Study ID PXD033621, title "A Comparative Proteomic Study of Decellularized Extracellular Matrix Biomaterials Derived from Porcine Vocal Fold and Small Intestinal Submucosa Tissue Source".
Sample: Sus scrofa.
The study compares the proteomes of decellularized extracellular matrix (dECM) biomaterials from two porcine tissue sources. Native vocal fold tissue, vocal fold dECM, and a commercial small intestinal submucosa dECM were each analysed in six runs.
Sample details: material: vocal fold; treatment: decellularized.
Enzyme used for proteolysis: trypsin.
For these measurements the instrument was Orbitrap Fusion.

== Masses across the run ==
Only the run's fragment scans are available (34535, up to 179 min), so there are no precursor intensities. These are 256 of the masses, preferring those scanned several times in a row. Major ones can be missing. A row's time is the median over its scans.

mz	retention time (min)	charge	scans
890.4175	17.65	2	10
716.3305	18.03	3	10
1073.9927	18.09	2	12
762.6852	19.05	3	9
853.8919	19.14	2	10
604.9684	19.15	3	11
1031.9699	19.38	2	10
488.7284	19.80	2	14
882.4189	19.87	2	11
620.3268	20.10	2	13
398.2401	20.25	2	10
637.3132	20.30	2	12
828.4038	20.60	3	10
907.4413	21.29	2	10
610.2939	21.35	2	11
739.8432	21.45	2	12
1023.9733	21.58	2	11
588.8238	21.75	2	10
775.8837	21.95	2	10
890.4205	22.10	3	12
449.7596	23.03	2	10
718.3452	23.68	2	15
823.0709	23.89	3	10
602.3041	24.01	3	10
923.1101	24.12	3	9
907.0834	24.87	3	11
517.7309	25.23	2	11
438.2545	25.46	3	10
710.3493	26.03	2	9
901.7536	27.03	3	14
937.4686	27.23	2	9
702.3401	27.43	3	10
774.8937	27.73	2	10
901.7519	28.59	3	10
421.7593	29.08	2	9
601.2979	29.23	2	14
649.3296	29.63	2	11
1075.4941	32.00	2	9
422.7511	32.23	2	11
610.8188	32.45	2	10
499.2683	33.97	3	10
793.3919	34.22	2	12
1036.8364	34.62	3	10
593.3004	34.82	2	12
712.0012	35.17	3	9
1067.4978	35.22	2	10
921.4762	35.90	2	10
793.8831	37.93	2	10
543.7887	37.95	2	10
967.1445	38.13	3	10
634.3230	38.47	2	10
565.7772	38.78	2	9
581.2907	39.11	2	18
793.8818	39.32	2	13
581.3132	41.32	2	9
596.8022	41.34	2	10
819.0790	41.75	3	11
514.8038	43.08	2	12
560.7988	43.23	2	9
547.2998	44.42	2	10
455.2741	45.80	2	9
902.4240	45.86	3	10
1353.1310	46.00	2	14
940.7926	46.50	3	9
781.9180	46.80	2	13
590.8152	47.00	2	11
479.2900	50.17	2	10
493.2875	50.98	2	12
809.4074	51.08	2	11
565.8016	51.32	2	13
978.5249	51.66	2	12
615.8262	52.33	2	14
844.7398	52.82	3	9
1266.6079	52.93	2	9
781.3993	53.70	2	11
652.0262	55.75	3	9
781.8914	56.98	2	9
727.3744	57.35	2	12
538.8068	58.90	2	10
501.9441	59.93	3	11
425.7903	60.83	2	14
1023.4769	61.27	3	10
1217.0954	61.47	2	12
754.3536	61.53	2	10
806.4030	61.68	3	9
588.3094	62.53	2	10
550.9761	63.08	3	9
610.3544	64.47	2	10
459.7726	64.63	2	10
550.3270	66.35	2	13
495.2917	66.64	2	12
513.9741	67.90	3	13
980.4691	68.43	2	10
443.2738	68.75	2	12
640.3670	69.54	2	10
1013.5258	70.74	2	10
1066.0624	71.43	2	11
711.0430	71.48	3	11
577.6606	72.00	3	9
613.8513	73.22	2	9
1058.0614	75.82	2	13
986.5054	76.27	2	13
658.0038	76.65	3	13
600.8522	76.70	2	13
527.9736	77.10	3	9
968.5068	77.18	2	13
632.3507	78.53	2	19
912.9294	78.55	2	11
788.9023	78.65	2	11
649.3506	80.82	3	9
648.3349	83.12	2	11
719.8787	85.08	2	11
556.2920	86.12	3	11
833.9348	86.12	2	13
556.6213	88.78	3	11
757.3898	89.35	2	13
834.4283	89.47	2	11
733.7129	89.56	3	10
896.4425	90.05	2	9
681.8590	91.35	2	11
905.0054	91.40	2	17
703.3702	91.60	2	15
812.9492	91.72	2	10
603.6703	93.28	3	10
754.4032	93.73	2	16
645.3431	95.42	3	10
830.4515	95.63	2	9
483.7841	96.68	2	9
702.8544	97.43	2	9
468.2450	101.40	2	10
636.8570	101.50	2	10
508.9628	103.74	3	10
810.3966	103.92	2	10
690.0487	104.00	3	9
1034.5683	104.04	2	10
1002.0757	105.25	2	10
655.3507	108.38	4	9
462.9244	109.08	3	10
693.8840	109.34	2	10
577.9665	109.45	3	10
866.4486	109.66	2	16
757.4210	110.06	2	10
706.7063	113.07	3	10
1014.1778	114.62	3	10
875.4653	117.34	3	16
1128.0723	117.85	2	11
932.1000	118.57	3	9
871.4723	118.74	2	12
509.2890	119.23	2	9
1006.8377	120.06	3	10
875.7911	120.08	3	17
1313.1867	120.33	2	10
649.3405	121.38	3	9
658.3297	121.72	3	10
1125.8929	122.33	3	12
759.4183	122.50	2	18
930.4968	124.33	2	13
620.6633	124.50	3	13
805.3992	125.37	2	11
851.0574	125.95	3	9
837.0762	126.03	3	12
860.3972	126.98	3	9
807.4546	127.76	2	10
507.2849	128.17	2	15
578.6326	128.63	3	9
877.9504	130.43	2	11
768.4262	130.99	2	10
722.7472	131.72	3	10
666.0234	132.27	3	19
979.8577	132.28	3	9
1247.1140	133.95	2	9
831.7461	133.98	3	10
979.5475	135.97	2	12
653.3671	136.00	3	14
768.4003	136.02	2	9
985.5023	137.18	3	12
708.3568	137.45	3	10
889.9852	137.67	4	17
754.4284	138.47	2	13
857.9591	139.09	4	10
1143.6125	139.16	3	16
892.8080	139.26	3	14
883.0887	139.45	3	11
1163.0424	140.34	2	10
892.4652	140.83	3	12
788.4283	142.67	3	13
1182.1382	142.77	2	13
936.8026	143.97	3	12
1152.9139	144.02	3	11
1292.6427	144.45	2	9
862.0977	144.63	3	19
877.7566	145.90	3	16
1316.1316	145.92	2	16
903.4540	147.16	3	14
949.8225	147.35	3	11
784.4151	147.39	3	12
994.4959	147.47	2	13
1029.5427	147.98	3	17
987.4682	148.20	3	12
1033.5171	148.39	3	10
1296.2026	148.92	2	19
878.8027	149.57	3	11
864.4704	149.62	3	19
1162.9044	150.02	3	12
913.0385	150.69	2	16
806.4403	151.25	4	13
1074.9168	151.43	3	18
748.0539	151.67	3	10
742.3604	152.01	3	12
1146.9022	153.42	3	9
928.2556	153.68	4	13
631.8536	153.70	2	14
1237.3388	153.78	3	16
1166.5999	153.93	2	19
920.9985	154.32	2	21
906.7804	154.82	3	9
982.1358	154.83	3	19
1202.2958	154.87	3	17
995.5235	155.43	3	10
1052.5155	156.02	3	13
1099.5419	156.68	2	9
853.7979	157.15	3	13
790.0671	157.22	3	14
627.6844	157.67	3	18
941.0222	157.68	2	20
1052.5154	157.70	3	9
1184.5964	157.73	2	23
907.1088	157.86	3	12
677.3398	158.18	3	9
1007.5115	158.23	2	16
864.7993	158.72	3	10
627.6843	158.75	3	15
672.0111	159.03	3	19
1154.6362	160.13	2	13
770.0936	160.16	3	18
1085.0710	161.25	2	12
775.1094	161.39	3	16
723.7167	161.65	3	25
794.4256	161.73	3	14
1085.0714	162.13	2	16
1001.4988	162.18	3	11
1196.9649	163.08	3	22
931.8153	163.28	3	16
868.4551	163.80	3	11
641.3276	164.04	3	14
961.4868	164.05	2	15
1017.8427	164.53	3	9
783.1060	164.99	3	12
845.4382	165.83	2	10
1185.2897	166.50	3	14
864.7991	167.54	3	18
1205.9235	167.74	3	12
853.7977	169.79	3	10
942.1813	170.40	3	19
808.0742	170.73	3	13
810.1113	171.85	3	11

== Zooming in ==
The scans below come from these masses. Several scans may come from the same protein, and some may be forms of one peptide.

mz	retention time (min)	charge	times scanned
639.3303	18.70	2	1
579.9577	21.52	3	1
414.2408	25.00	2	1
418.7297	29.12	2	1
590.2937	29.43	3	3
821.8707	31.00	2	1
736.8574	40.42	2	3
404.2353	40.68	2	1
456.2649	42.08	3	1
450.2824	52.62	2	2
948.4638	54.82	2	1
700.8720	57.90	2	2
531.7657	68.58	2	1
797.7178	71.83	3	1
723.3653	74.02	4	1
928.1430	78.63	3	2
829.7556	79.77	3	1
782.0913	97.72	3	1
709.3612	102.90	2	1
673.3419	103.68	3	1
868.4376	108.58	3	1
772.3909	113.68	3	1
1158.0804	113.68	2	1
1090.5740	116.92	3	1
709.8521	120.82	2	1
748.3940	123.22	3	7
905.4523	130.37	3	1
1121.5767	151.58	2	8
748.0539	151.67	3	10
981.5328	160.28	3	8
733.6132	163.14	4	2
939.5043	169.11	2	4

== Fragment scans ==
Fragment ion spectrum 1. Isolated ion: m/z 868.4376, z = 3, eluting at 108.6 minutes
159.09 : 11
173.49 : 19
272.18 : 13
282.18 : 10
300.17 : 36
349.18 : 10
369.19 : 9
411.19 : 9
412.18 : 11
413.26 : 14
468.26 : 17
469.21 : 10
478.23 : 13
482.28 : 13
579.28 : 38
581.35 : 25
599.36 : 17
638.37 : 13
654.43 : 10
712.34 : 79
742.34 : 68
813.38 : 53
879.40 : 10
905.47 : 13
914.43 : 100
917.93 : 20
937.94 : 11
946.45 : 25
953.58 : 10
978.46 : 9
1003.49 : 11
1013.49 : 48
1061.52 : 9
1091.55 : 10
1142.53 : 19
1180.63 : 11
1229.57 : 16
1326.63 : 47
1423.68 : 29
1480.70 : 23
Identified fragments: 349.18 y3+; 478.23 y4+; 579.28 y5+; 742.34 y6+; 813.38 y7+; 914.43 y8+; 1013.49 y9+; 1142.53 y10+; 1229.57 y11+; 1326.63 y12+; 1423.68 y13+; 712.34 y13++; 1480.70 y14+; 917.93 y18++; 946.45 y19++; 300.17 b2+; 413.26 b3+; 599.36 b5+; 1180.63 b12+; 937.94 y19-NH3++; 482.28 b4-H2O+; 581.35 b5-H2O+; 272.18 a2+; 411.19 PPSE internal; 412.18 PAGEG internal; 159.09 imm(W)
ID: IWLSVLGPAGEGPPSEVTAYTESSR
Estimated confidence: firm, 99%
Not ruled out: -

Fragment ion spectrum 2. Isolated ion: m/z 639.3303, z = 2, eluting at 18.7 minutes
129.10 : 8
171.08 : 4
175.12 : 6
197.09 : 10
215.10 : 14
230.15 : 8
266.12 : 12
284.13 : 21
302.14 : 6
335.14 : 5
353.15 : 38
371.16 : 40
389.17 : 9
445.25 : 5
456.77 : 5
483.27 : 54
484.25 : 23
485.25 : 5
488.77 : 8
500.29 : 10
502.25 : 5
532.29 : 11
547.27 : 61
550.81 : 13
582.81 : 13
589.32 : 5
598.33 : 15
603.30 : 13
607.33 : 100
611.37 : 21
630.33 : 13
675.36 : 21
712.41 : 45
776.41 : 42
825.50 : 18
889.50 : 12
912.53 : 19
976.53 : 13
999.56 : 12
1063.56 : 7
Identified fragments: 175.12 y1+; 547.27 y4+; 675.36 y5+; 776.41 y6+; 889.50 y7+; 445.25 y7++; 976.53 y8+; 488.77 y8++; 1063.56 y9+; 532.29 y9++; 582.81 y10++; 215.10 b2+; 302.14 b3+; 389.17 b4+; 502.25 b5+; 603.30 b6+; 483.27 y4-CH4SO+; 611.37 y5-CH4SO+; 712.41 y6-CH4SO+; 825.50 y7-CH4SO+; 912.53 y8-CH4SO+; 456.77 y8-CH4SO++; 999.56 y9-CH4SO+; 500.29 y9-CH4SO++; 550.81 y10-CH4SO++; 197.09 b2-H2O+; 284.13 b3-H2O+; 371.16 b4-H2O+; 607.33 p-CH4SO++; 630.33 p-H2O++; 230.15 TK internal
ID: [Acetyl]-ATSSLTKPQM[Oxidation]R
Estimated confidence: firm, 99%
Not ruled out: -

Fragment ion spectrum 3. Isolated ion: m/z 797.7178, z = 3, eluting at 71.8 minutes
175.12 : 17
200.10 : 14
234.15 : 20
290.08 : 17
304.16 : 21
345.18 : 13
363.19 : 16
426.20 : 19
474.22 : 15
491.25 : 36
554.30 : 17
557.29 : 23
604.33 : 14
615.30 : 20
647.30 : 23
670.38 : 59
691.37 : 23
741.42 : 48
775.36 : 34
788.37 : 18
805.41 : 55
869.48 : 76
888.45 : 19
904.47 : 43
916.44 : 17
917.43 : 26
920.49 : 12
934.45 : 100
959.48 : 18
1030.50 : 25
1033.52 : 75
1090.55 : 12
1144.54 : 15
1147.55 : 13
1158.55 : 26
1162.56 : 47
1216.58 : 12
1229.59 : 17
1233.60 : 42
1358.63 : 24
Identified fragments: 234.15 y2+; 363.19 y3+; 491.25 y4+; 604.33 y5+; 691.37 y6+; 805.41 y7+; 934.45 y8+; 1033.52 y9+; 1162.56 y10+; 1233.60 y11+; 557.29 b5+; 670.38 b6+; 741.42 b7+; 869.48 b8+; 1030.50 b9+; 1158.55 b10+; 1229.59 b11+; 615.30 b11++; 1358.63 b12+; 345.18 y3-H2O+; 474.22 y4-NH3+; 916.44 y8-H2O+; 917.43 y8-NH3+; 1144.54 y10-H2O+; 1216.58 y11-NH3+; 200.10 AQ internal; 290.08 QC[Carboxymethyl] internal
ID: KLEADIAQC[Carboxymethyl]QAEVENSIQESK
Estimated confidence: firm, 99%
Not ruled out: -

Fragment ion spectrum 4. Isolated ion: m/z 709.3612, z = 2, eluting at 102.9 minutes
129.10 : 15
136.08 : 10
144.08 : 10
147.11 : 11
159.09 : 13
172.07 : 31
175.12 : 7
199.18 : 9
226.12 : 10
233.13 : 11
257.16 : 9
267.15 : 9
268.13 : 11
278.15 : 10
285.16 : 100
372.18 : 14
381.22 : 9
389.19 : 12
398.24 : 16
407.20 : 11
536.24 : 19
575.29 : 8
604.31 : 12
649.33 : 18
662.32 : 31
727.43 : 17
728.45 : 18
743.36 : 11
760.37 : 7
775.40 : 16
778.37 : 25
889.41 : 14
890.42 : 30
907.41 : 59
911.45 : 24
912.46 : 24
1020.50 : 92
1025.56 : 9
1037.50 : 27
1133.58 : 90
Identified fragments: 147.11 y1+; 278.15 y2+; 407.20 y3+; 536.24 y4+; 649.33 y5+; 778.37 y6+; 907.41 y7+; 1020.50 y8+; 1133.58 y9+; 172.07 b2+; 285.16 b3+; 398.24 b4+; 129.10 y1-H2O+; 389.19 y3-H2O+; 889.41 y7-H2O+; 267.15 b3-H2O+; 268.13 b3-NH3+; 381.22 b4-NH3+; 144.08 a2+; 257.16 a3+; 372.18 LEE internal
ID: NGLLLEELEEMK
Estimated confidence: good, 90%
Not ruled out: -

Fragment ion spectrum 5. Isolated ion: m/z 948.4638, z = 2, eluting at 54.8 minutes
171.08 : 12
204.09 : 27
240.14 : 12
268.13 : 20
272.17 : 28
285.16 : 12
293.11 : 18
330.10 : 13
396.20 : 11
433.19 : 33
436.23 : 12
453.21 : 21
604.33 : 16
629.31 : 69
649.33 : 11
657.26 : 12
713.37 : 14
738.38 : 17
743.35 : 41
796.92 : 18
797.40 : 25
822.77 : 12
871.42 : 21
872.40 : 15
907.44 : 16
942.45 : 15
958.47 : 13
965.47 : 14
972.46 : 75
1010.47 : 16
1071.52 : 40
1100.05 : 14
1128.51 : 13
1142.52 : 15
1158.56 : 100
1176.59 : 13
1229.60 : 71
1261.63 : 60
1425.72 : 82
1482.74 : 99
Identified fragments: 272.17 y2+; 433.19 y3+; 629.31 y5+; 743.35 y6+; 871.42 y7+; 972.46 y8+; 1071.52 y9+; 1158.56 y10+; 1229.60 y11+; 1425.72 y13+; 713.37 y13++; 1482.74 y14+; 738.38 b8+; 797.40 y15-NH3++; 268.13 b3-H2O+; 453.21 b5-H2O+; 649.33 b7-H2O+; 285.16 GVQ internal
ID: EGVQGPVASVTQNPVC[Carboxymethyl]PR
Estimated confidence: firm, 99%
Not ruled out: -

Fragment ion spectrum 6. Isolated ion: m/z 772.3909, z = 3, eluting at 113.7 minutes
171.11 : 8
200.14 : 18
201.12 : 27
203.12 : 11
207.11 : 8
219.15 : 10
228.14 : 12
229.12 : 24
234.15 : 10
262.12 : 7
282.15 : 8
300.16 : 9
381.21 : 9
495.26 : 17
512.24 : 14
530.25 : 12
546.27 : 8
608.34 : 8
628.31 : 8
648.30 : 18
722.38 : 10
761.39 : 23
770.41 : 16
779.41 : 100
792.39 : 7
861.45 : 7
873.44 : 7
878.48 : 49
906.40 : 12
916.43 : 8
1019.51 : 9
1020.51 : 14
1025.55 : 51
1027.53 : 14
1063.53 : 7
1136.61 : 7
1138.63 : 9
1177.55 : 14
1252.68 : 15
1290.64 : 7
Identified fragments: 234.15 y2+; 381.21 y3+; 495.26 y4+; 608.34 y5+; 722.38 y6+; 779.41 y7+; 878.48 y8+; 1025.55 y9+; 1138.63 y10+; 1252.68 y11+; 229.12 b2+; 300.16 b3+; 530.25 b5+; 916.43 b9+; 1177.55 b11+; 1290.64 b12+; 861.45 y8-NH3+; 282.15 b3-H2O+; 512.24 b5-H2O+; 201.12 a2+; 200.14 NL-CO internal; 228.14 NL internal; 262.12 FN internal; 648.30 PTTSFN internal
ID: VEATEPTTSFNLFVGNLNFSK
Estimated confidence: firm, 99%
Not ruled out: -

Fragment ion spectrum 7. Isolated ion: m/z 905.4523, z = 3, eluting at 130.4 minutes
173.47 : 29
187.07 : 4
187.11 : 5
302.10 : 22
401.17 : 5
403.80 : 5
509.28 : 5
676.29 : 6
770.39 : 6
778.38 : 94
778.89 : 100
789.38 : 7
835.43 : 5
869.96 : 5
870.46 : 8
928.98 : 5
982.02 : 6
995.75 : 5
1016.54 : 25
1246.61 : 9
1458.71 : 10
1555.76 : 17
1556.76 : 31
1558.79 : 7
Identified fragments: 1016.54 y8+; 1246.61 y10+; 1458.71 y12+; 1555.76 y13+; 778.38 y13++; 187.07 b2+; 302.10 b3+; 401.17 b4+; 676.29 b6+; 789.38 b7+; 187.11 SV internal; 778.89 y13++ 13C; 1556.76 y13+ 13C
ID: DADVQFLASVLPPDTEPAFFEHLR
Estimated confidence: good, 90%
Not ruled out: -

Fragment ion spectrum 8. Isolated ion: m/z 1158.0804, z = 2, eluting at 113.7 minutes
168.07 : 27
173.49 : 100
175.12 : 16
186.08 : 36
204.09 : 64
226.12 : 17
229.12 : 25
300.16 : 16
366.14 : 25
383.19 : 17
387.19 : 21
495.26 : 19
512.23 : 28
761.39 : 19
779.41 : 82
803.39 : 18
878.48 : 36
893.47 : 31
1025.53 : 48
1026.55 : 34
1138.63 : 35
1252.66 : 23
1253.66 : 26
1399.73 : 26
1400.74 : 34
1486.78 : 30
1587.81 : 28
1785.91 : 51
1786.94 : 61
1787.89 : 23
Same neutral mass as scan 6, at another charge and at about the same time. Recurring here: scan 6's b2+, b3+, y4+, y7+, y8+, y9+, y10+ and y11+.
Identified fragments: 495.26 y4+; 779.41 y7+; 878.48 y8+; 1025.53 y9+; 1138.63 y10+; 1252.66 y11+; 1399.73 y12+; 1486.78 y13+; 1587.81 y14+; 1785.91 y16+; 893.47 y16++; 229.12 b2+; 300.16 b3+; 761.39 y7-H2O+; 383.19 b4-H2O+; 512.23 b5-H2O+; 387.19 PTTS internal; 1253.66 y11+ 13C; 1400.74 y12+ 13C
ID: VEATEPTTSFNLFVGNLNFSK
Estimated confidence: firm, 99%
Not ruled out: -

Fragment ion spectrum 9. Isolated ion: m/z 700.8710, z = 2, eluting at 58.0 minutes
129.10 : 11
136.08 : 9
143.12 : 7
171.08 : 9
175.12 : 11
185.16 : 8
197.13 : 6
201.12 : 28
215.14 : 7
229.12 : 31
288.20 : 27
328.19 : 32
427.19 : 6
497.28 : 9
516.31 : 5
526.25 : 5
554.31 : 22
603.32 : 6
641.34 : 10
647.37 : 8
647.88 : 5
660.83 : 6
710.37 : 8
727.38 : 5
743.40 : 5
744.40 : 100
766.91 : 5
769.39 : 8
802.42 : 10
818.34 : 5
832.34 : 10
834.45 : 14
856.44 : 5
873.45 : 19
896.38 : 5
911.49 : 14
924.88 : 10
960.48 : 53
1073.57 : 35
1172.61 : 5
Identified fragments: 175.12 y1+; 288.20 y2+; 744.40 y7+; 873.45 y8+; 960.48 y9+; 1073.57 y10+; 229.12 b2+; 328.19 b3+; 727.38 y7-NH3+; 201.12 a2+
ID: DLVLSEPGSQSLR
Estimated confidence: firm, 99%
Not ruled out: -

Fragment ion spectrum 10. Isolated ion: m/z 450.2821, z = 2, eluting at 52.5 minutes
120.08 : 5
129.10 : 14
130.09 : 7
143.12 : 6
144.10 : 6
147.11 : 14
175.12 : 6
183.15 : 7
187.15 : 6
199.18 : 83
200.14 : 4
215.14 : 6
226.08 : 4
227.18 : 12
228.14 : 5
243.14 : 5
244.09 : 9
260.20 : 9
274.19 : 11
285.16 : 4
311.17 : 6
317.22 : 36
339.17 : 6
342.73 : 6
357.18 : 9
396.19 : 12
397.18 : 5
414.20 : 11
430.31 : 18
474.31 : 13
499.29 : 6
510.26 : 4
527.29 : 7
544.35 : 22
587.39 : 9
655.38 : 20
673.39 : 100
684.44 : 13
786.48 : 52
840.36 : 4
Identified fragments: 147.11 y1+; 260.20 y2+; 317.22 y3+; 430.31 y4+; 544.35 y5+; 673.39 y6+; 786.48 y7+; 227.18 b2+; 129.10 y1-H2O+; 130.09 y1-NH3+; 655.38 y6-H2O+; 199.18 a2+; 200.14 NI-CO internal; 215.14 LE-CO internal; 226.08 EN-H2O internal; 228.14 NI internal; 243.14 LE internal; 244.09 EN internal; 285.16 NIG internal; 339.17 LEN-H2O internal; 357.18 LEN internal; 414.20 ENIG internal
ID: LLENIGLK
Estimated confidence: firm, 99%
Not ruled out: -

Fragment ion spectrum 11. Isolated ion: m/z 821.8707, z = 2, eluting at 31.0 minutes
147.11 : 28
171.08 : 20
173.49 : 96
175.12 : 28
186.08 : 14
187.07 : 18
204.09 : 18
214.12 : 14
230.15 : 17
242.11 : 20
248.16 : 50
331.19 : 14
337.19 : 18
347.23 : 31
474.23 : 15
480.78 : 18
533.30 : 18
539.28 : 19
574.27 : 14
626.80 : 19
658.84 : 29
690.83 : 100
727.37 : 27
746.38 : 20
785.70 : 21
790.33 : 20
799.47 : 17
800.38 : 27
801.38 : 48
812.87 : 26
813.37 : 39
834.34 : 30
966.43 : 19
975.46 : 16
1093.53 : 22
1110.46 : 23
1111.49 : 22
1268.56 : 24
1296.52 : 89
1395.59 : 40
Identified fragments: 147.11 y1+; 248.16 y2+; 347.23 y3+; 533.30 y5+; 690.83 y12++; 834.34 b7+; 1110.46 b9+; 1296.52 b11+; 1395.59 b12+; 230.15 y2-H2O+; 812.87 p-H2O++; 187.07 EG internal; 813.37 p-H2O++ 13C
ID: FDEGRNDFEGEVTK
Estimated confidence: good, 90%
Not ruled out: -

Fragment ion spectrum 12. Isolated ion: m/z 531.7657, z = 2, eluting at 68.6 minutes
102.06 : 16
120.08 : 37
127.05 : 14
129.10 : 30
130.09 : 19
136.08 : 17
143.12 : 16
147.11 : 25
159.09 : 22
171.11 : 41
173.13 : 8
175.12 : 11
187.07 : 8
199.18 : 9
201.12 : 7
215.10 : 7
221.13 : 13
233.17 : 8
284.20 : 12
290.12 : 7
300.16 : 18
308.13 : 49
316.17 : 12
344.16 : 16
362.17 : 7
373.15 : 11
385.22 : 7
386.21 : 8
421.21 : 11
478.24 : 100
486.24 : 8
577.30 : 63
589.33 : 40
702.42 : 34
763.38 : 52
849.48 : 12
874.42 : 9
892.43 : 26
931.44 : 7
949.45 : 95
Identified fragments: 147.11 y1+; 308.13 y2+; 421.21 y3+; 478.24 y4+; 577.30 y5+; 763.38 y6+; 892.43 y7+; 949.45 y8+; 171.11 b2+; 300.16 b3+; 486.24 b4+; 129.10 y1-H2O+; 130.09 y1-NH3+; 290.12 y2-H2O+; 874.42 y7-H2O+; 931.44 y8-H2O+; 143.12 a2+; 187.07 GE internal; 373.15 GEW internal; 102.06 imm(E); 159.09 imm(W)
ID: LGEWVGLC[Carboxymethyl]K
Estimated confidence: firm, 99%
Not ruled out: -

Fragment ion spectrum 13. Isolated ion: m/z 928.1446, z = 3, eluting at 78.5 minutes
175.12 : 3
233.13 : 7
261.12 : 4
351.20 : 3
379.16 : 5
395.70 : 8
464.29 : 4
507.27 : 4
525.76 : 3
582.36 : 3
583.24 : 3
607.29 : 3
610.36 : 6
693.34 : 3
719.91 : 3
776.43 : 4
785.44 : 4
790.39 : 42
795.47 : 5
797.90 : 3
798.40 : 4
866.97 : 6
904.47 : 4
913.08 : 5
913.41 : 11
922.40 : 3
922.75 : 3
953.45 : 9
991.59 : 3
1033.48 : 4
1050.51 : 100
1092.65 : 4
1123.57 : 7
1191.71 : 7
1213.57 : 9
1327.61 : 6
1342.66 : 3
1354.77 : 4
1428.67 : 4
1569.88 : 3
Identified fragments: 175.12 y1+; 507.27 y4+; 693.34 y6+; 790.39 y7+; 395.70 y7++; 953.45 y8+; 1050.51 y9+; 525.76 y9++; 1213.57 y10+; 607.29 y10++; 1327.61 y11+; 1428.67 y12+; 610.36 b6+; 795.47 b8+; 991.59 b10+; 1092.65 b11+; 1191.71 b12+; 1354.77 b13+; 1569.88 b15+; 785.44 b15++; 866.97 b16++; 1033.48 y9-NH3+; 351.20 b4-H2O+; 464.29 b5-H2O+; 719.91 b14-NH3++; 776.43 b15-H2O++; 582.36 a6+; 233.13 YP-CO internal; 261.12 YP internal; 379.16 YTN internal
ID: LGPTLQGKPVTVYTNYPYPGEAFNR
Estimated confidence: firm, 99%
Not ruled out: -

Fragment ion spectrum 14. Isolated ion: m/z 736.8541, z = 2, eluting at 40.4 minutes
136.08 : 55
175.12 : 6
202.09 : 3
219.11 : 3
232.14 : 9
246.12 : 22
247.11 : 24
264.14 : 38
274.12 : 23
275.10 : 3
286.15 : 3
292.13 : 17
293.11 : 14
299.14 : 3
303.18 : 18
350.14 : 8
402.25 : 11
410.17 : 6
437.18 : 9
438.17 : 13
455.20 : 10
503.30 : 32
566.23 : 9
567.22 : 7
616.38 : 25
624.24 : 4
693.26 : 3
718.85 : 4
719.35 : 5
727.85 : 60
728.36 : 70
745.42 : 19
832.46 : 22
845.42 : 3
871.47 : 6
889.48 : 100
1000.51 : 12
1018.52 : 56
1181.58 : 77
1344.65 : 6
Identified fragments: 175.12 y1+; 232.14 y2+; 303.18 y3+; 402.25 y4+; 503.30 y5+; 616.38 y6+; 745.42 y7+; 832.46 y8+; 889.48 y9+; 1018.52 y10+; 1181.58 y11+; 1344.65 y12+; 292.13 b2+; 455.20 b3+; 286.15 y3-NH3+; 871.47 y9-H2O+; 1000.51 y10-H2O+; 274.12 b2-H2O+; 275.10 b2-NH3+; 437.18 b3-H2O+; 438.17 b3-NH3+; 566.23 b4-H2O+; 624.24 b5-NH3+; 264.14 a2+; 727.85 p-H2O++; 293.11 YE internal; 350.14 YEG internal; 136.08 imm(Y); 728.36 p-H2O++ 13C
ID: QYYEGSEITVAGR
Estimated confidence: firm, 99%
Not ruled out: -

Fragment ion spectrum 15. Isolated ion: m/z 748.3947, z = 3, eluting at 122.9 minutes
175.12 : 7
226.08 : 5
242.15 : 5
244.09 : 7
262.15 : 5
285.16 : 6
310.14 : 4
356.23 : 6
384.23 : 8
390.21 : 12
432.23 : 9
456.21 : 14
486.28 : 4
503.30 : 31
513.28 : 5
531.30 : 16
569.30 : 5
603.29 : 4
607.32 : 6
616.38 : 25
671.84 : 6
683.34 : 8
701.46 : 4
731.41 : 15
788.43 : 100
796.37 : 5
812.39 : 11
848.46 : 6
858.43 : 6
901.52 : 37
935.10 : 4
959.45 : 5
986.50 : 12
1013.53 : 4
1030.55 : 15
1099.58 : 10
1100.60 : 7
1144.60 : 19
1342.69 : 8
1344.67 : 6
Identified fragments: 175.12 y1+; 262.15 y2+; 390.21 y3+; 503.30 y4+; 616.38 y5+; 731.41 y6+; 788.43 y7+; 901.52 y8+; 1030.55 y9+; 1144.60 y10+; 384.23 b5+; 531.30 b6+; 858.43 b9+; 986.50 b10+; 1099.58 b11+; 486.28 y4-NH3+; 1013.53 y9-NH3+; 513.28 b6-H2O+; 356.23 a5+; 226.08 NE-H2O internal; 242.15 QI internal; 244.09 NE internal; 285.16 GVGA internal; 456.21 PTEQ internal; 569.30 PTEQI internal; 683.34 PTEQIN internal
ID: VGVGAFPTEQINEIGDLLQSR
Estimated confidence: firm, 99%
Not ruled out: -

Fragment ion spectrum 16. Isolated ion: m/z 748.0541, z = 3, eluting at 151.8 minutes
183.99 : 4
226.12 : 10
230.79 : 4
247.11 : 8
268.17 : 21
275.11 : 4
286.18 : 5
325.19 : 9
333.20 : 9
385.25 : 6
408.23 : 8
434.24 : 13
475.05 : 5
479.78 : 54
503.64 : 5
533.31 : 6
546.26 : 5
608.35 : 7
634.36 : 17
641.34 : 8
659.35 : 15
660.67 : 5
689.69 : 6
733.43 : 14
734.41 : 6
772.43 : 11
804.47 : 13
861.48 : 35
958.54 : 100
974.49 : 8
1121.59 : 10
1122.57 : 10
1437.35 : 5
Identified fragments: 333.20 y2+; 434.24 y3+; 533.31 y4+; 634.36 y5+; 733.43 y6+; 804.47 y7+; 861.48 y8+; 958.54 y9+; 479.78 y9++; 1121.59 y10+; 286.18 b3+; 385.25 b4+; 546.26 b5+; 659.35 b6+; 772.43 b7+; 974.49 b9+; 268.17 b3-H2O+; 641.34 b6-H2O+; 226.12 PGA internal; 247.11 C[Carboxymethyl]L-CO internal; 275.11 C[Carboxymethyl]L internal; 325.19 PGAV internal
ID: ATLVC[Carboxymethyl]LISDFYPGAVTVTWK
Estimated confidence: firm, 99%
Not ruled out: -

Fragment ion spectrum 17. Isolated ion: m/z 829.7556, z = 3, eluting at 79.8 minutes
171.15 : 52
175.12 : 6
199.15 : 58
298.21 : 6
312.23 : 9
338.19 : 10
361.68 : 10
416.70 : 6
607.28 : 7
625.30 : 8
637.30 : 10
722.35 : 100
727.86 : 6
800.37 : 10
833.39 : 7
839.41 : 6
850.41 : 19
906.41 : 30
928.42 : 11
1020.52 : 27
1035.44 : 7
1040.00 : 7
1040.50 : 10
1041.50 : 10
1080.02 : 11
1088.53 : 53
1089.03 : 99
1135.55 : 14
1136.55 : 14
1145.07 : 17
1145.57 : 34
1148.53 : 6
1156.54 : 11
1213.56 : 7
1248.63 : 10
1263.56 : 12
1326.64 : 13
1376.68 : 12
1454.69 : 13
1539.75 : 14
Identified fragments: 175.12 y1+; 338.19 y2+; 625.30 y5+; 722.35 y6+; 361.68 y6++; 850.41 y7+; 1020.52 y9+; 1135.55 y10+; 1248.63 y11+; 1376.68 y12+; 1539.75 y13+; 1040.00 y18++; 1088.53 y19++; 1145.07 y20++; 199.15 b2+; 312.23 b3+; 607.28 y5-H2O+; 833.39 y7-NH3+; 416.70 y7-H2O++; 1080.02 y19-NH3++; 1136.55 y20-NH3++; 171.15 a2+; 637.30 PSDVTH internal; 1040.50 y18++ 13C; 1089.03 y19++ 13C; 1145.57 y20++ 13C
ID: VVLPSDVTHYQLDGLQPGTEYR
Estimated confidence: firm, 99%
Not ruled out: -

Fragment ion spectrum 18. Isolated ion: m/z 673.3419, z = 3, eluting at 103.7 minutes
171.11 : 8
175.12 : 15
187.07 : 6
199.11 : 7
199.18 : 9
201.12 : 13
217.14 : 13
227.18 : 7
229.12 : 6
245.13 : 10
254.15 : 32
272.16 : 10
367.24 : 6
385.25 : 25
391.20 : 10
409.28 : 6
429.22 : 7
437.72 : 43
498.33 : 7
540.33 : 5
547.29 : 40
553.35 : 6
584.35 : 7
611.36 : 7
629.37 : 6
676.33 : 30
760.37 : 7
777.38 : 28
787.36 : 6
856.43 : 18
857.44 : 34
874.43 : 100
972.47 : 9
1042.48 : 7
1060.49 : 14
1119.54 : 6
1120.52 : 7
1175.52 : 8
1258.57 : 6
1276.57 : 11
Identified fragments: 175.12 y1+; 391.20 y3+; 547.29 y5+; 676.33 y6+; 777.38 y7+; 874.43 y8+; 437.72 y8++; 1060.49 y10+; 1175.52 y11+; 1276.57 y12+; 272.16 b3+; 385.25 b4+; 498.33 b5+; 629.37 b6+; 856.43 y8-H2O+; 1042.48 y10-H2O+; 1258.57 y12-H2O+; 254.15 b3-H2O+; 367.24 b4-H2O+; 611.36 b6-H2O+; 171.11 PT-CO internal; 187.07 GE internal; 199.11 PT internal; 199.18 IL-CO internal; 201.12 SI internal; 217.14 IM-CO internal; 227.18 IL internal; 245.13 IM internal
ID: ASILIMLTDGEPTEGVTDR
Estimated confidence: firm, 99%
Not ruled out: -

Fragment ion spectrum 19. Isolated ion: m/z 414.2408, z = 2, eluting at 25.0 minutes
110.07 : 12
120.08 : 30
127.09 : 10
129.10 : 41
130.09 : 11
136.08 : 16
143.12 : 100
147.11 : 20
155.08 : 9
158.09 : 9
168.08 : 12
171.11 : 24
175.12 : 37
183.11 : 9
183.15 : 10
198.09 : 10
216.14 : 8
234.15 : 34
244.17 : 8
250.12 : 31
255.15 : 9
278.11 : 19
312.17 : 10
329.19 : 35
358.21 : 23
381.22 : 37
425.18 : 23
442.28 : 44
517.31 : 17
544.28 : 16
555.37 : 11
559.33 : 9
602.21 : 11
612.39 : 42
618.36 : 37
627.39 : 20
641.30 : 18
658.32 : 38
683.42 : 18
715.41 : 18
Identified fragments: 175.12 y1+; 329.19 y3+; 442.28 y4+; 555.37 y5+; 612.39 y6+; 683.42 y7+; 158.09 y1-NH3+; 255.15 y2-NH3+; 312.17 y3-NH3+; 198.09 b3-H2O+
ID: GSAGLLGPR
Estimated confidence: firm, 99%
Not ruled out: -

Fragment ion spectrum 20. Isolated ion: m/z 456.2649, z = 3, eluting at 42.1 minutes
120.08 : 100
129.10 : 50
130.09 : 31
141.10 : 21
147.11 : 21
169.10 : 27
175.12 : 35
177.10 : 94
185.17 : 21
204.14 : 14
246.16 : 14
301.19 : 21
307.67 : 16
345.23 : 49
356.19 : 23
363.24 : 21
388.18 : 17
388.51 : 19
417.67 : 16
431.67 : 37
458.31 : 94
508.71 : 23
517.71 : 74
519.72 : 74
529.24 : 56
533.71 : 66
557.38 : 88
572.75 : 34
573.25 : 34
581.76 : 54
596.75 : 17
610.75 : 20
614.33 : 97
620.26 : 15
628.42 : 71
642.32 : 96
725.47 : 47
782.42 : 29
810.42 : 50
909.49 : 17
Identified fragments: 175.12 y1+; 246.16 y2+; 345.23 y3+; 458.31 y4+; 557.38 y5+; 628.42 y6+; 725.47 y7+; 363.24 y7++; 529.24 b5+; 642.32 b6+; 810.42 b8+; 909.49 b9+; 614.33 a6+; 782.42 a8+
ID: GREEGLPAVIVAR
Estimated confidence: firm, 99%
Not ruled out: -

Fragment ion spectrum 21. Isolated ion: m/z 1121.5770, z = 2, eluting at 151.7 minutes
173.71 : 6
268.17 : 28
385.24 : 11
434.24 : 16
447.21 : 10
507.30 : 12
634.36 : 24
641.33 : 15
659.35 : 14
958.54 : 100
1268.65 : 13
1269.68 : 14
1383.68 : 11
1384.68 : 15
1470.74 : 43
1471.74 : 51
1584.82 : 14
Same neutral mass as scan 16, at another charge and at about the same time. The peaks in common include scan 16's b4+, b6+, y3+, y5+ and y9+.
Identified fragments: 434.24 y3+; 634.36 y5+; 958.54 y9+; 1470.74 y13+; 385.24 b4+; 659.35 b6+; 268.17 b3-H2O+; 641.33 b6-H2O+; 1471.74 y13+ 13C
ID: ATLVC[Carboxymethyl]LISDFYPGAVTVTWK
Estimated confidence: good, 90%
Not ruled out: -

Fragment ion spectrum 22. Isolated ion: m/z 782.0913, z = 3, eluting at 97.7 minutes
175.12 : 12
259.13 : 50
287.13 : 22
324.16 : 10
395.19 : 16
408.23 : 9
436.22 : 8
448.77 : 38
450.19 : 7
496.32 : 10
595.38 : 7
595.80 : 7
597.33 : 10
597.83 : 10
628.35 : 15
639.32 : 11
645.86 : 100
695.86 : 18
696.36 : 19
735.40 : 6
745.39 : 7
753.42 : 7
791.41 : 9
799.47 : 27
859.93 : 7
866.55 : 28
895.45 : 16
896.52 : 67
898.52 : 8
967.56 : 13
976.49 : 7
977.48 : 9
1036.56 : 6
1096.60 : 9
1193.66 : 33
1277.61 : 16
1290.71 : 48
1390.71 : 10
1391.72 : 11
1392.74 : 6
Identified fragments: 175.12 y1+; 799.47 y7+; 896.52 y8+; 448.77 y8++; 967.56 y9+; 1096.60 y10+; 1193.66 y11+; 597.33 y11++; 1290.71 y12+; 645.86 y12++; 753.42 b8+; 436.22 b5-H2O+; 735.40 b8-H2O+; 1036.56 b11-H2O+; 324.16 PPE internal; 395.19 PPEA internal; 496.32 PVSIV internal; 595.38 PVSIVV internal; 597.83 y11++ 13C
ID: EGAPVSIVVTTPPEAPPALETLR
Estimated confidence: good, 90%
Not ruled out: -

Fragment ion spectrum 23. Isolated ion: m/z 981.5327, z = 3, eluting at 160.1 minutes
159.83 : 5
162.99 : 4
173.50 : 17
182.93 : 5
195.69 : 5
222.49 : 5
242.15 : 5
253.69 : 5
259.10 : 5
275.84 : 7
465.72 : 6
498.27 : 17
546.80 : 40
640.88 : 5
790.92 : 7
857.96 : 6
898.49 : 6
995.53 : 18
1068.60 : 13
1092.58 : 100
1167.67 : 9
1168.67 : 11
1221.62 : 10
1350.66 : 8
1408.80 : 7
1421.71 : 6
Identified fragments: 995.53 y9+; 498.27 y9++; 1092.58 y10+; 546.80 y10++; 1221.62 y11+; 1350.66 y12+; 1421.71 y13+; 1068.60 b11+; 1167.67 b12+; 1408.80 b14+; 242.15 LQ internal; 259.10 EE internal; 1168.67 b12+ 13C
ID: LLGADGSLLLDVLQLAEEPPPQAGQELR
Estimated confidence: good, 90%
Not ruled out: -

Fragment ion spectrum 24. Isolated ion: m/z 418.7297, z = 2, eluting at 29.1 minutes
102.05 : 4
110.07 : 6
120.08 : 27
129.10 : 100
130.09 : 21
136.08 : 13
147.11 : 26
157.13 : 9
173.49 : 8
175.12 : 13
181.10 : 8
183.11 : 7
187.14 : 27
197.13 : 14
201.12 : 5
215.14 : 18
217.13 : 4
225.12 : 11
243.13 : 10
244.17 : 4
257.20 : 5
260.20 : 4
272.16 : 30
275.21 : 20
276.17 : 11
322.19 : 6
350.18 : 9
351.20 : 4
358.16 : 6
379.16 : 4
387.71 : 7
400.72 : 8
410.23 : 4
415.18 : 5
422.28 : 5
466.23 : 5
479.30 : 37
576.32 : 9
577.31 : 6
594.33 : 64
Identified fragments: 147.11 y1+; 275.21 y2+; 422.28 y3+; 479.30 y4+; 594.33 y5+; 243.13 b2+; 358.16 b3+; 415.18 b4+; 129.10 y1-H2O+; 130.09 y1-NH3+; 257.20 y2-H2O+; 576.32 y5-H2O+; 225.12 b2-H2O+; 102.05 a1+; 215.14 a2+; 276.17 FK internal; 120.08 imm(F)
ID: [Formyl]-TLDGFKK
Estimated confidence: fair, 80%
Not ruled out: T[Formyl]LDGFKK - speculative, 5%; other - speculative, 15%
Too few site-determining ions to place the modification firmly.

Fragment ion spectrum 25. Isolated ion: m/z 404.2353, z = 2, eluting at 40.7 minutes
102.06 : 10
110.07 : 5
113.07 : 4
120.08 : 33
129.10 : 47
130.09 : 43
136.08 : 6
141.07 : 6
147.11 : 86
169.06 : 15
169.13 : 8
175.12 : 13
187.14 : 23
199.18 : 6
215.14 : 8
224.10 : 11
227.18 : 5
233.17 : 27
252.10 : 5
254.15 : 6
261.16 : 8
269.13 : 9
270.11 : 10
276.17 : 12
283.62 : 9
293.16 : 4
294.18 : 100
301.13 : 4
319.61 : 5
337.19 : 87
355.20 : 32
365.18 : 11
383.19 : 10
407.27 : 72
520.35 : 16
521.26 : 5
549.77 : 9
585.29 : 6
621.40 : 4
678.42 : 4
Identified fragments: 147.11 y1+; 294.18 y2+; 407.27 y3+; 520.35 y4+; 621.40 y5+; 678.42 y6+; 129.10 y1-H2O+; 130.09 y1-NH3+; 276.17 y2-H2O+; 169.06 b2-H2O+; 270.11 b3-H2O+; 383.19 b4-H2O+; 102.06 a1+; 187.14 TI-CO internal; 199.18 IL-CO internal; 215.14 TI internal; 227.18 IL internal; 233.17 LF-CO internal; 261.16 LF internal; 120.08 imm(F)
ID: EGTILFK
Estimated confidence: firm, 99%
Not ruled out: -

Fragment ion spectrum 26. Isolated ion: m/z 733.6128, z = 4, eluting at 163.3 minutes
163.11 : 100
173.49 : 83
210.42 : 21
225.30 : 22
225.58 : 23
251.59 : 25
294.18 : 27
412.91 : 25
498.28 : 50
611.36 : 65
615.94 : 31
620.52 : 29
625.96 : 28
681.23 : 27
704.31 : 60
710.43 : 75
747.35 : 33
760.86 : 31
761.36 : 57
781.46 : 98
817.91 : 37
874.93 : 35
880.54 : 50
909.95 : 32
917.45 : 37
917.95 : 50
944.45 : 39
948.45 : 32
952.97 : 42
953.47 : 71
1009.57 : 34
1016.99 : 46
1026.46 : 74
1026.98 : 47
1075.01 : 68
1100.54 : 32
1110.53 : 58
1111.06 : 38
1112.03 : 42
Identified fragments: 294.18 y2+; 498.28 y4+; 611.36 y5+; 710.43 y6+; 781.46 y7+; 880.54 y8+; 1009.57 y9+; 917.45 y17++; 952.97 y18++; 917.95 y17++ 13C; 953.47 y18++ 13C
ID: TGPAATTLADGAAAEALVESSEVAVIGFFK plus a calcium ion in place of two protons (+37.947 Da), site not determined
Estimated confidence: tentative, 40%
Not ruled out: other - tentative, 60%

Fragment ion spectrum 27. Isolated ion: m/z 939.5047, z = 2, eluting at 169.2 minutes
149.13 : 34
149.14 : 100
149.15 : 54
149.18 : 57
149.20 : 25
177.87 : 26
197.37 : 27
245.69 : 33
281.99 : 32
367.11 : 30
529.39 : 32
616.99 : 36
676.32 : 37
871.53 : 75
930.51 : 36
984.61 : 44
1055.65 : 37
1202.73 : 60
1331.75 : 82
Identified fragments: 871.53 y9+; 984.61 y10+; 1055.65 y11+; 1202.73 y12+; 1331.75 y13+; 930.51 p-H2O++
ID: GPGTSFEFALAIVEALAGK
Estimated confidence: good, 90%
Not ruled out: -

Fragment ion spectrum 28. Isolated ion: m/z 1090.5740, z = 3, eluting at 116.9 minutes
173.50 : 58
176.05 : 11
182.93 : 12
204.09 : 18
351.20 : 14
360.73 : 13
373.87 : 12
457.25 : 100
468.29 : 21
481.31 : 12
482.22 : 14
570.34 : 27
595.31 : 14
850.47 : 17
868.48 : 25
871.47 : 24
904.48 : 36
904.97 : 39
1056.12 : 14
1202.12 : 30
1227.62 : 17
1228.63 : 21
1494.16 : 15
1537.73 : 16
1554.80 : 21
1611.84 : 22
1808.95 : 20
Identified fragments: 457.25 y4+; 570.34 y5+; 871.47 y8+; 1554.80 y14+; 1611.84 y15+; 904.48 y17++; 868.48 b9+; 850.47 b9-H2O+; 351.20 PVGP internal; 482.22 PTGPE internal; 595.31 PTGPEL internal
ID: EVATPATVVPTGPELPVGPVMDLQATELPGQR
Estimated confidence: good, 90%
Not ruled out: -

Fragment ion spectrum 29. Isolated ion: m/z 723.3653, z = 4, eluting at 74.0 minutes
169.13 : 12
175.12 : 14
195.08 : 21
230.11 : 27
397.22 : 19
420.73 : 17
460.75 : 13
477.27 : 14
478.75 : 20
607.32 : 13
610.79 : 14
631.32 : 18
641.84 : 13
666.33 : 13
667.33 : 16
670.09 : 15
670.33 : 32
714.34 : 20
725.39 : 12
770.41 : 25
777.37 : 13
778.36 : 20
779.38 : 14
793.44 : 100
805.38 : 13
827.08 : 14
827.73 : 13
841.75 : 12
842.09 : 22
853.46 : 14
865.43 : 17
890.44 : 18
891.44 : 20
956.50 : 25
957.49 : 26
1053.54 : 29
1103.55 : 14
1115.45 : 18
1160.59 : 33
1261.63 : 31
Identified fragments: 175.12 y1+; 793.44 y7+; 397.22 y7++; 956.50 y8+; 478.75 y8++; 1160.59 y10+; 1261.63 y11+; 631.32 y11++; 230.11 b2+
ID: TQPLQHHN[Deamidated]LLVC[Carboxymethyl]SVTGFYPGHVEVR
Estimated confidence: tentative, 45%
Not ruled out: TQPLQHHNLLVC[Carboxymethyl]SVTGFYPGHVEVR via the M+1 peak - speculative, 30%; TQPLQ[Deamidated]HHNLLVC[Carboxymethyl]SVTGFYPGHVEVR - speculative, 10%
The 1 Da shift has two readings: isotope or deamidation.

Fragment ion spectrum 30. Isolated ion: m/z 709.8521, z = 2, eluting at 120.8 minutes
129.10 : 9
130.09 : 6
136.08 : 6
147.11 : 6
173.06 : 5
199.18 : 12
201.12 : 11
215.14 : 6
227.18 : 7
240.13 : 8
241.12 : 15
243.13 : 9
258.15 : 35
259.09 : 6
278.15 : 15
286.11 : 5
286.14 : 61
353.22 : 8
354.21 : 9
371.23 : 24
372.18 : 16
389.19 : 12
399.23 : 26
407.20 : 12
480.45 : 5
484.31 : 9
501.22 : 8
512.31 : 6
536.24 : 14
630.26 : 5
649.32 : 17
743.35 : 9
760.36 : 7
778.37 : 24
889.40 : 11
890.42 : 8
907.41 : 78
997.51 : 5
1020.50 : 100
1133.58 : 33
Against scan 4, this peptide measures about 0.98 Da heavier. Recurring here: that scan's y2+, y3+, y4+, y5+, y6+, y7+, y8+ and y9+. Shifted by that mass: that scan's b2+ to 173.06, b3+ to 286.14, b4+ to 399.23.
Identified fragments: 147.11 y1+; 278.15 y2+; 407.20 y3+; 536.24 y4+; 649.32 y5+; 778.37 y6+; 907.41 y7+; 1020.50 y8+; 1133.58 y9+; 173.06 b2+; 286.14 b3+; 399.23 b4+; 512.31 b5+; 129.10 y1-H2O+; 130.09 y1-NH3+; 389.19 y3-H2O+; 760.36 y6-H2O+; 889.40 y7-H2O+; 258.15 a3+; 371.23 a4+; 484.31 a5+; 199.18 LL-CO internal; 215.14 LE-CO internal; 227.18 LL internal; 243.13 LE internal; 259.09 EE internal; 372.18 LEE internal; 501.22 EELE internal
ID: N[Deamidated]GLLLEELEEMK
Estimated confidence: good, 90%
Not ruled out: -

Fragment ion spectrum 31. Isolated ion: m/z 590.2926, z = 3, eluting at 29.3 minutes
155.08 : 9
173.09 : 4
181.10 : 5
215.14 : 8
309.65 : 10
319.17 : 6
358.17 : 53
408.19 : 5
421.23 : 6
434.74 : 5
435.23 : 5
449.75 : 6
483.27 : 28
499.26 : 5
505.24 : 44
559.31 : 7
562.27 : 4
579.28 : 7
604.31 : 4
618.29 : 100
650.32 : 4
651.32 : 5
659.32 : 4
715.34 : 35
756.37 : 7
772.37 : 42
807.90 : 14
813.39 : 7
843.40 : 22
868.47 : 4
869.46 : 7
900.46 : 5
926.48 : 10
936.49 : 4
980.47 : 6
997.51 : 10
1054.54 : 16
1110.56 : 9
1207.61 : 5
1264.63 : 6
Identified fragments: 181.10 y3++; 869.46 y8+; 435.23 y8++; 926.48 y9+; 997.51 y10+; 499.26 y10++; 772.37 b8+; 843.40 b9+; 1264.63 y13-H2O+; 980.47 b11-NH3+
ID: GFPGQDGLAGPK[Carboxymethyl]GAPGER
Estimated confidence: speculative, 35%
Not ruled out: other - fair, 65%

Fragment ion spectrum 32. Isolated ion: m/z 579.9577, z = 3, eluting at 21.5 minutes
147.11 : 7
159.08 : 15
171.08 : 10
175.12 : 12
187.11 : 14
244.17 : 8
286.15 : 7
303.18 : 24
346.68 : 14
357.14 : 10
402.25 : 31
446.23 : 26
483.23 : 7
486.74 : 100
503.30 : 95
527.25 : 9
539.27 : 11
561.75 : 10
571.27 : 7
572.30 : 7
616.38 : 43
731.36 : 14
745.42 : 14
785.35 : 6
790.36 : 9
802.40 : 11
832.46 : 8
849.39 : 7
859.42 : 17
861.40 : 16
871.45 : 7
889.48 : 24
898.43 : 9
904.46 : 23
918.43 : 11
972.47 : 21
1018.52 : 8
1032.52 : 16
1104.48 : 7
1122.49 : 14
Compared with scan 14, this peptide measures about 265.16 Da heavier. Shared peaks include scan 14's y3+, y4+, y5+, y6+, y7+, y8+, y9+ and y10+.
Identified fragments: 175.12 y1+; 303.18 y3+; 402.25 y4+; 503.30 y5+; 616.38 y6+; 745.42 y7+; 832.46 y8+; 889.48 y9+; 1018.52 y10+; 849.39 b6+; 1122.49 b9+; 561.75 b9++; 286.15 y3-NH3+; 539.27 b4-H2O+; 1104.48 b9-H2O+
ID: HKQYYEGSEITVAGR
Estimated confidence: firm, 99%
Not ruled out: -

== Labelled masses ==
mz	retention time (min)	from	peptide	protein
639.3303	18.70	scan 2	[Acetyl]-ATSSLTKPQM[Oxidation]R	COX6C
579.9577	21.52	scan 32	HKQYYEGSEITVAGR	ITIH1
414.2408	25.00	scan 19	GSAGLLGPR	COL7A1
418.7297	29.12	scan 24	[Formyl]-TLDGFKK (site uncertain)	Protein disulfide-isomerase (A0A8D0VI39)
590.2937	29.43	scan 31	GFPGQDGLAGPK[Carboxymethyl]GAPGER (only a guess)	COL2A1, if the peptide is right
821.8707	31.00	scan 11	FDEGRNDFEGEVTK	Protein disulfide-isomerase (A0A8D0VI39)
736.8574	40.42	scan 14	QYYEGSEITVAGR	ITIH1
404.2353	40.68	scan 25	EGTILFK	SSB
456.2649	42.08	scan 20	GREEGLPAVIVAR	COL7A1
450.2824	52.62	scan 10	LLENIGLK	COL7A1
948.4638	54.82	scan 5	EGVQGPVASVTQNPVC[Carboxymethyl]PR	COL7A1
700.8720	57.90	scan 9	DLVLSEPGSQSLR	COL7A1
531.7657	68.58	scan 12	LGEWVGLC[Carboxymethyl]K	RPS12
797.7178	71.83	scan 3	KLEADIAQC[Carboxymethyl]QAEVENSIQESK	MYH13
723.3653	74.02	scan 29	TQPLQHHN[Deamidated]LLVC[Carboxymethyl]SVTGFYPGHVEVR (uncertain)	SLA-DRB1
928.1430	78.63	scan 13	LGPTLQGKPVTVYTNYPYPGEAFNR	Glycogen debranching enzyme (A0A8D2C351)
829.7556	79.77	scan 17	VVLPSDVTHYQLDGLQPGTEYR	COL7A1
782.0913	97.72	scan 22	EGAPVSIVVTTPPEAPPALETLR	COL7A1
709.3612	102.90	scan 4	NGLLLEELEEMK	MYH13
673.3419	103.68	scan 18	ASILIMLTDGEPTEGVTDR	ITIH1
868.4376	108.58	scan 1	IWLSVLGPAGEGPPSEVTAYTESSR	COL7A1
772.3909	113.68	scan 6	VEATEPTTSFNLFVGNLNFSK	Nucleolin (A0A480E602)
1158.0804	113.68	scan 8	VEATEPTTSFNLFVGNLNFSK	Nucleolin (A0A480E602)
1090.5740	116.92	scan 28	EVATPATVVPTGPELPVGPVMDLQATELPGQR	COL7A1
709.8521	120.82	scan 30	N[Deamidated]GLLLEELEEMK	MYH13
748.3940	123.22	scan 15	VGVGAFPTEQINEIGDLLQSR	a variant or close relative of ADSS1
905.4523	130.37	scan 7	DADVQFLASVLPPDTEPAFFEHLR	Nicotinate phosphoribosyltransferase (A0A480KYX1)
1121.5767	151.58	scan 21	ATLVC[Carboxymethyl]LISDFYPGAVTVTWK	Ig lambda chain C region (P01846)
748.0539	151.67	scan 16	ATLVC[Carboxymethyl]LISDFYPGAVTVTWK	Ig lambda chain C region (P01846)
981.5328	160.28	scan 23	LLGADGSLLLDVLQLAEEPPPQAGQELR	Nicotinate phosphoribosyltransferase (A0A480KYX1)
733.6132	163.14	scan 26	TGPAATTLADGAAAEALVESSEVAVIGFFK and a calcium ion in place of two protons (+37.947 Da), position not fixed by the fragments (only a guess)	Protein disulfide-isomerase (A0A8D0VI39), if the peptide is right
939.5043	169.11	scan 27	GPGTSFEFALAIVEALAGK	PARK7

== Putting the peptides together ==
- Scans 1, 5, 9, 10, 17, 19, 20, 22 and 28: 9 peptides of Collagen alpha-1(VII) chain (COL7A1, F1SKM1). These scans cover residues 237-249, 460-481, 492-523, 670-682, 852-874, 932-956, 1033-1050, 1941-1948 and 2565-2573 of its 2938 residues.
- Scans 3, 4 and 30: 2 peptides of Myosin-13 (MYH13, A0A8D1T1S3). These scans cover residues 1682-1693 and 1733-1753 of its 1938 residues.
- Scans 7 and 23: 2 peptides of Nicotinate phosphoribosyltransferase (A0A480KYX1). These scans cover residues 151-174 and 503-530 of its 615 residues.
- Scans 11 and 24: 2 peptides of Protein disulfide-isomerase (A0A8D0VI39). These scans cover residues 206-219 and 459-465 of its 505 residues. Scan 26 may belong here too.
- Scans 14, 18 and 32: 3 peptides of Inter-alpha-trypsin inhibitor heavy chain H1 (ITIH1, Q29052). These scans cover residues 387-405 and 492-506 of its 902 residues.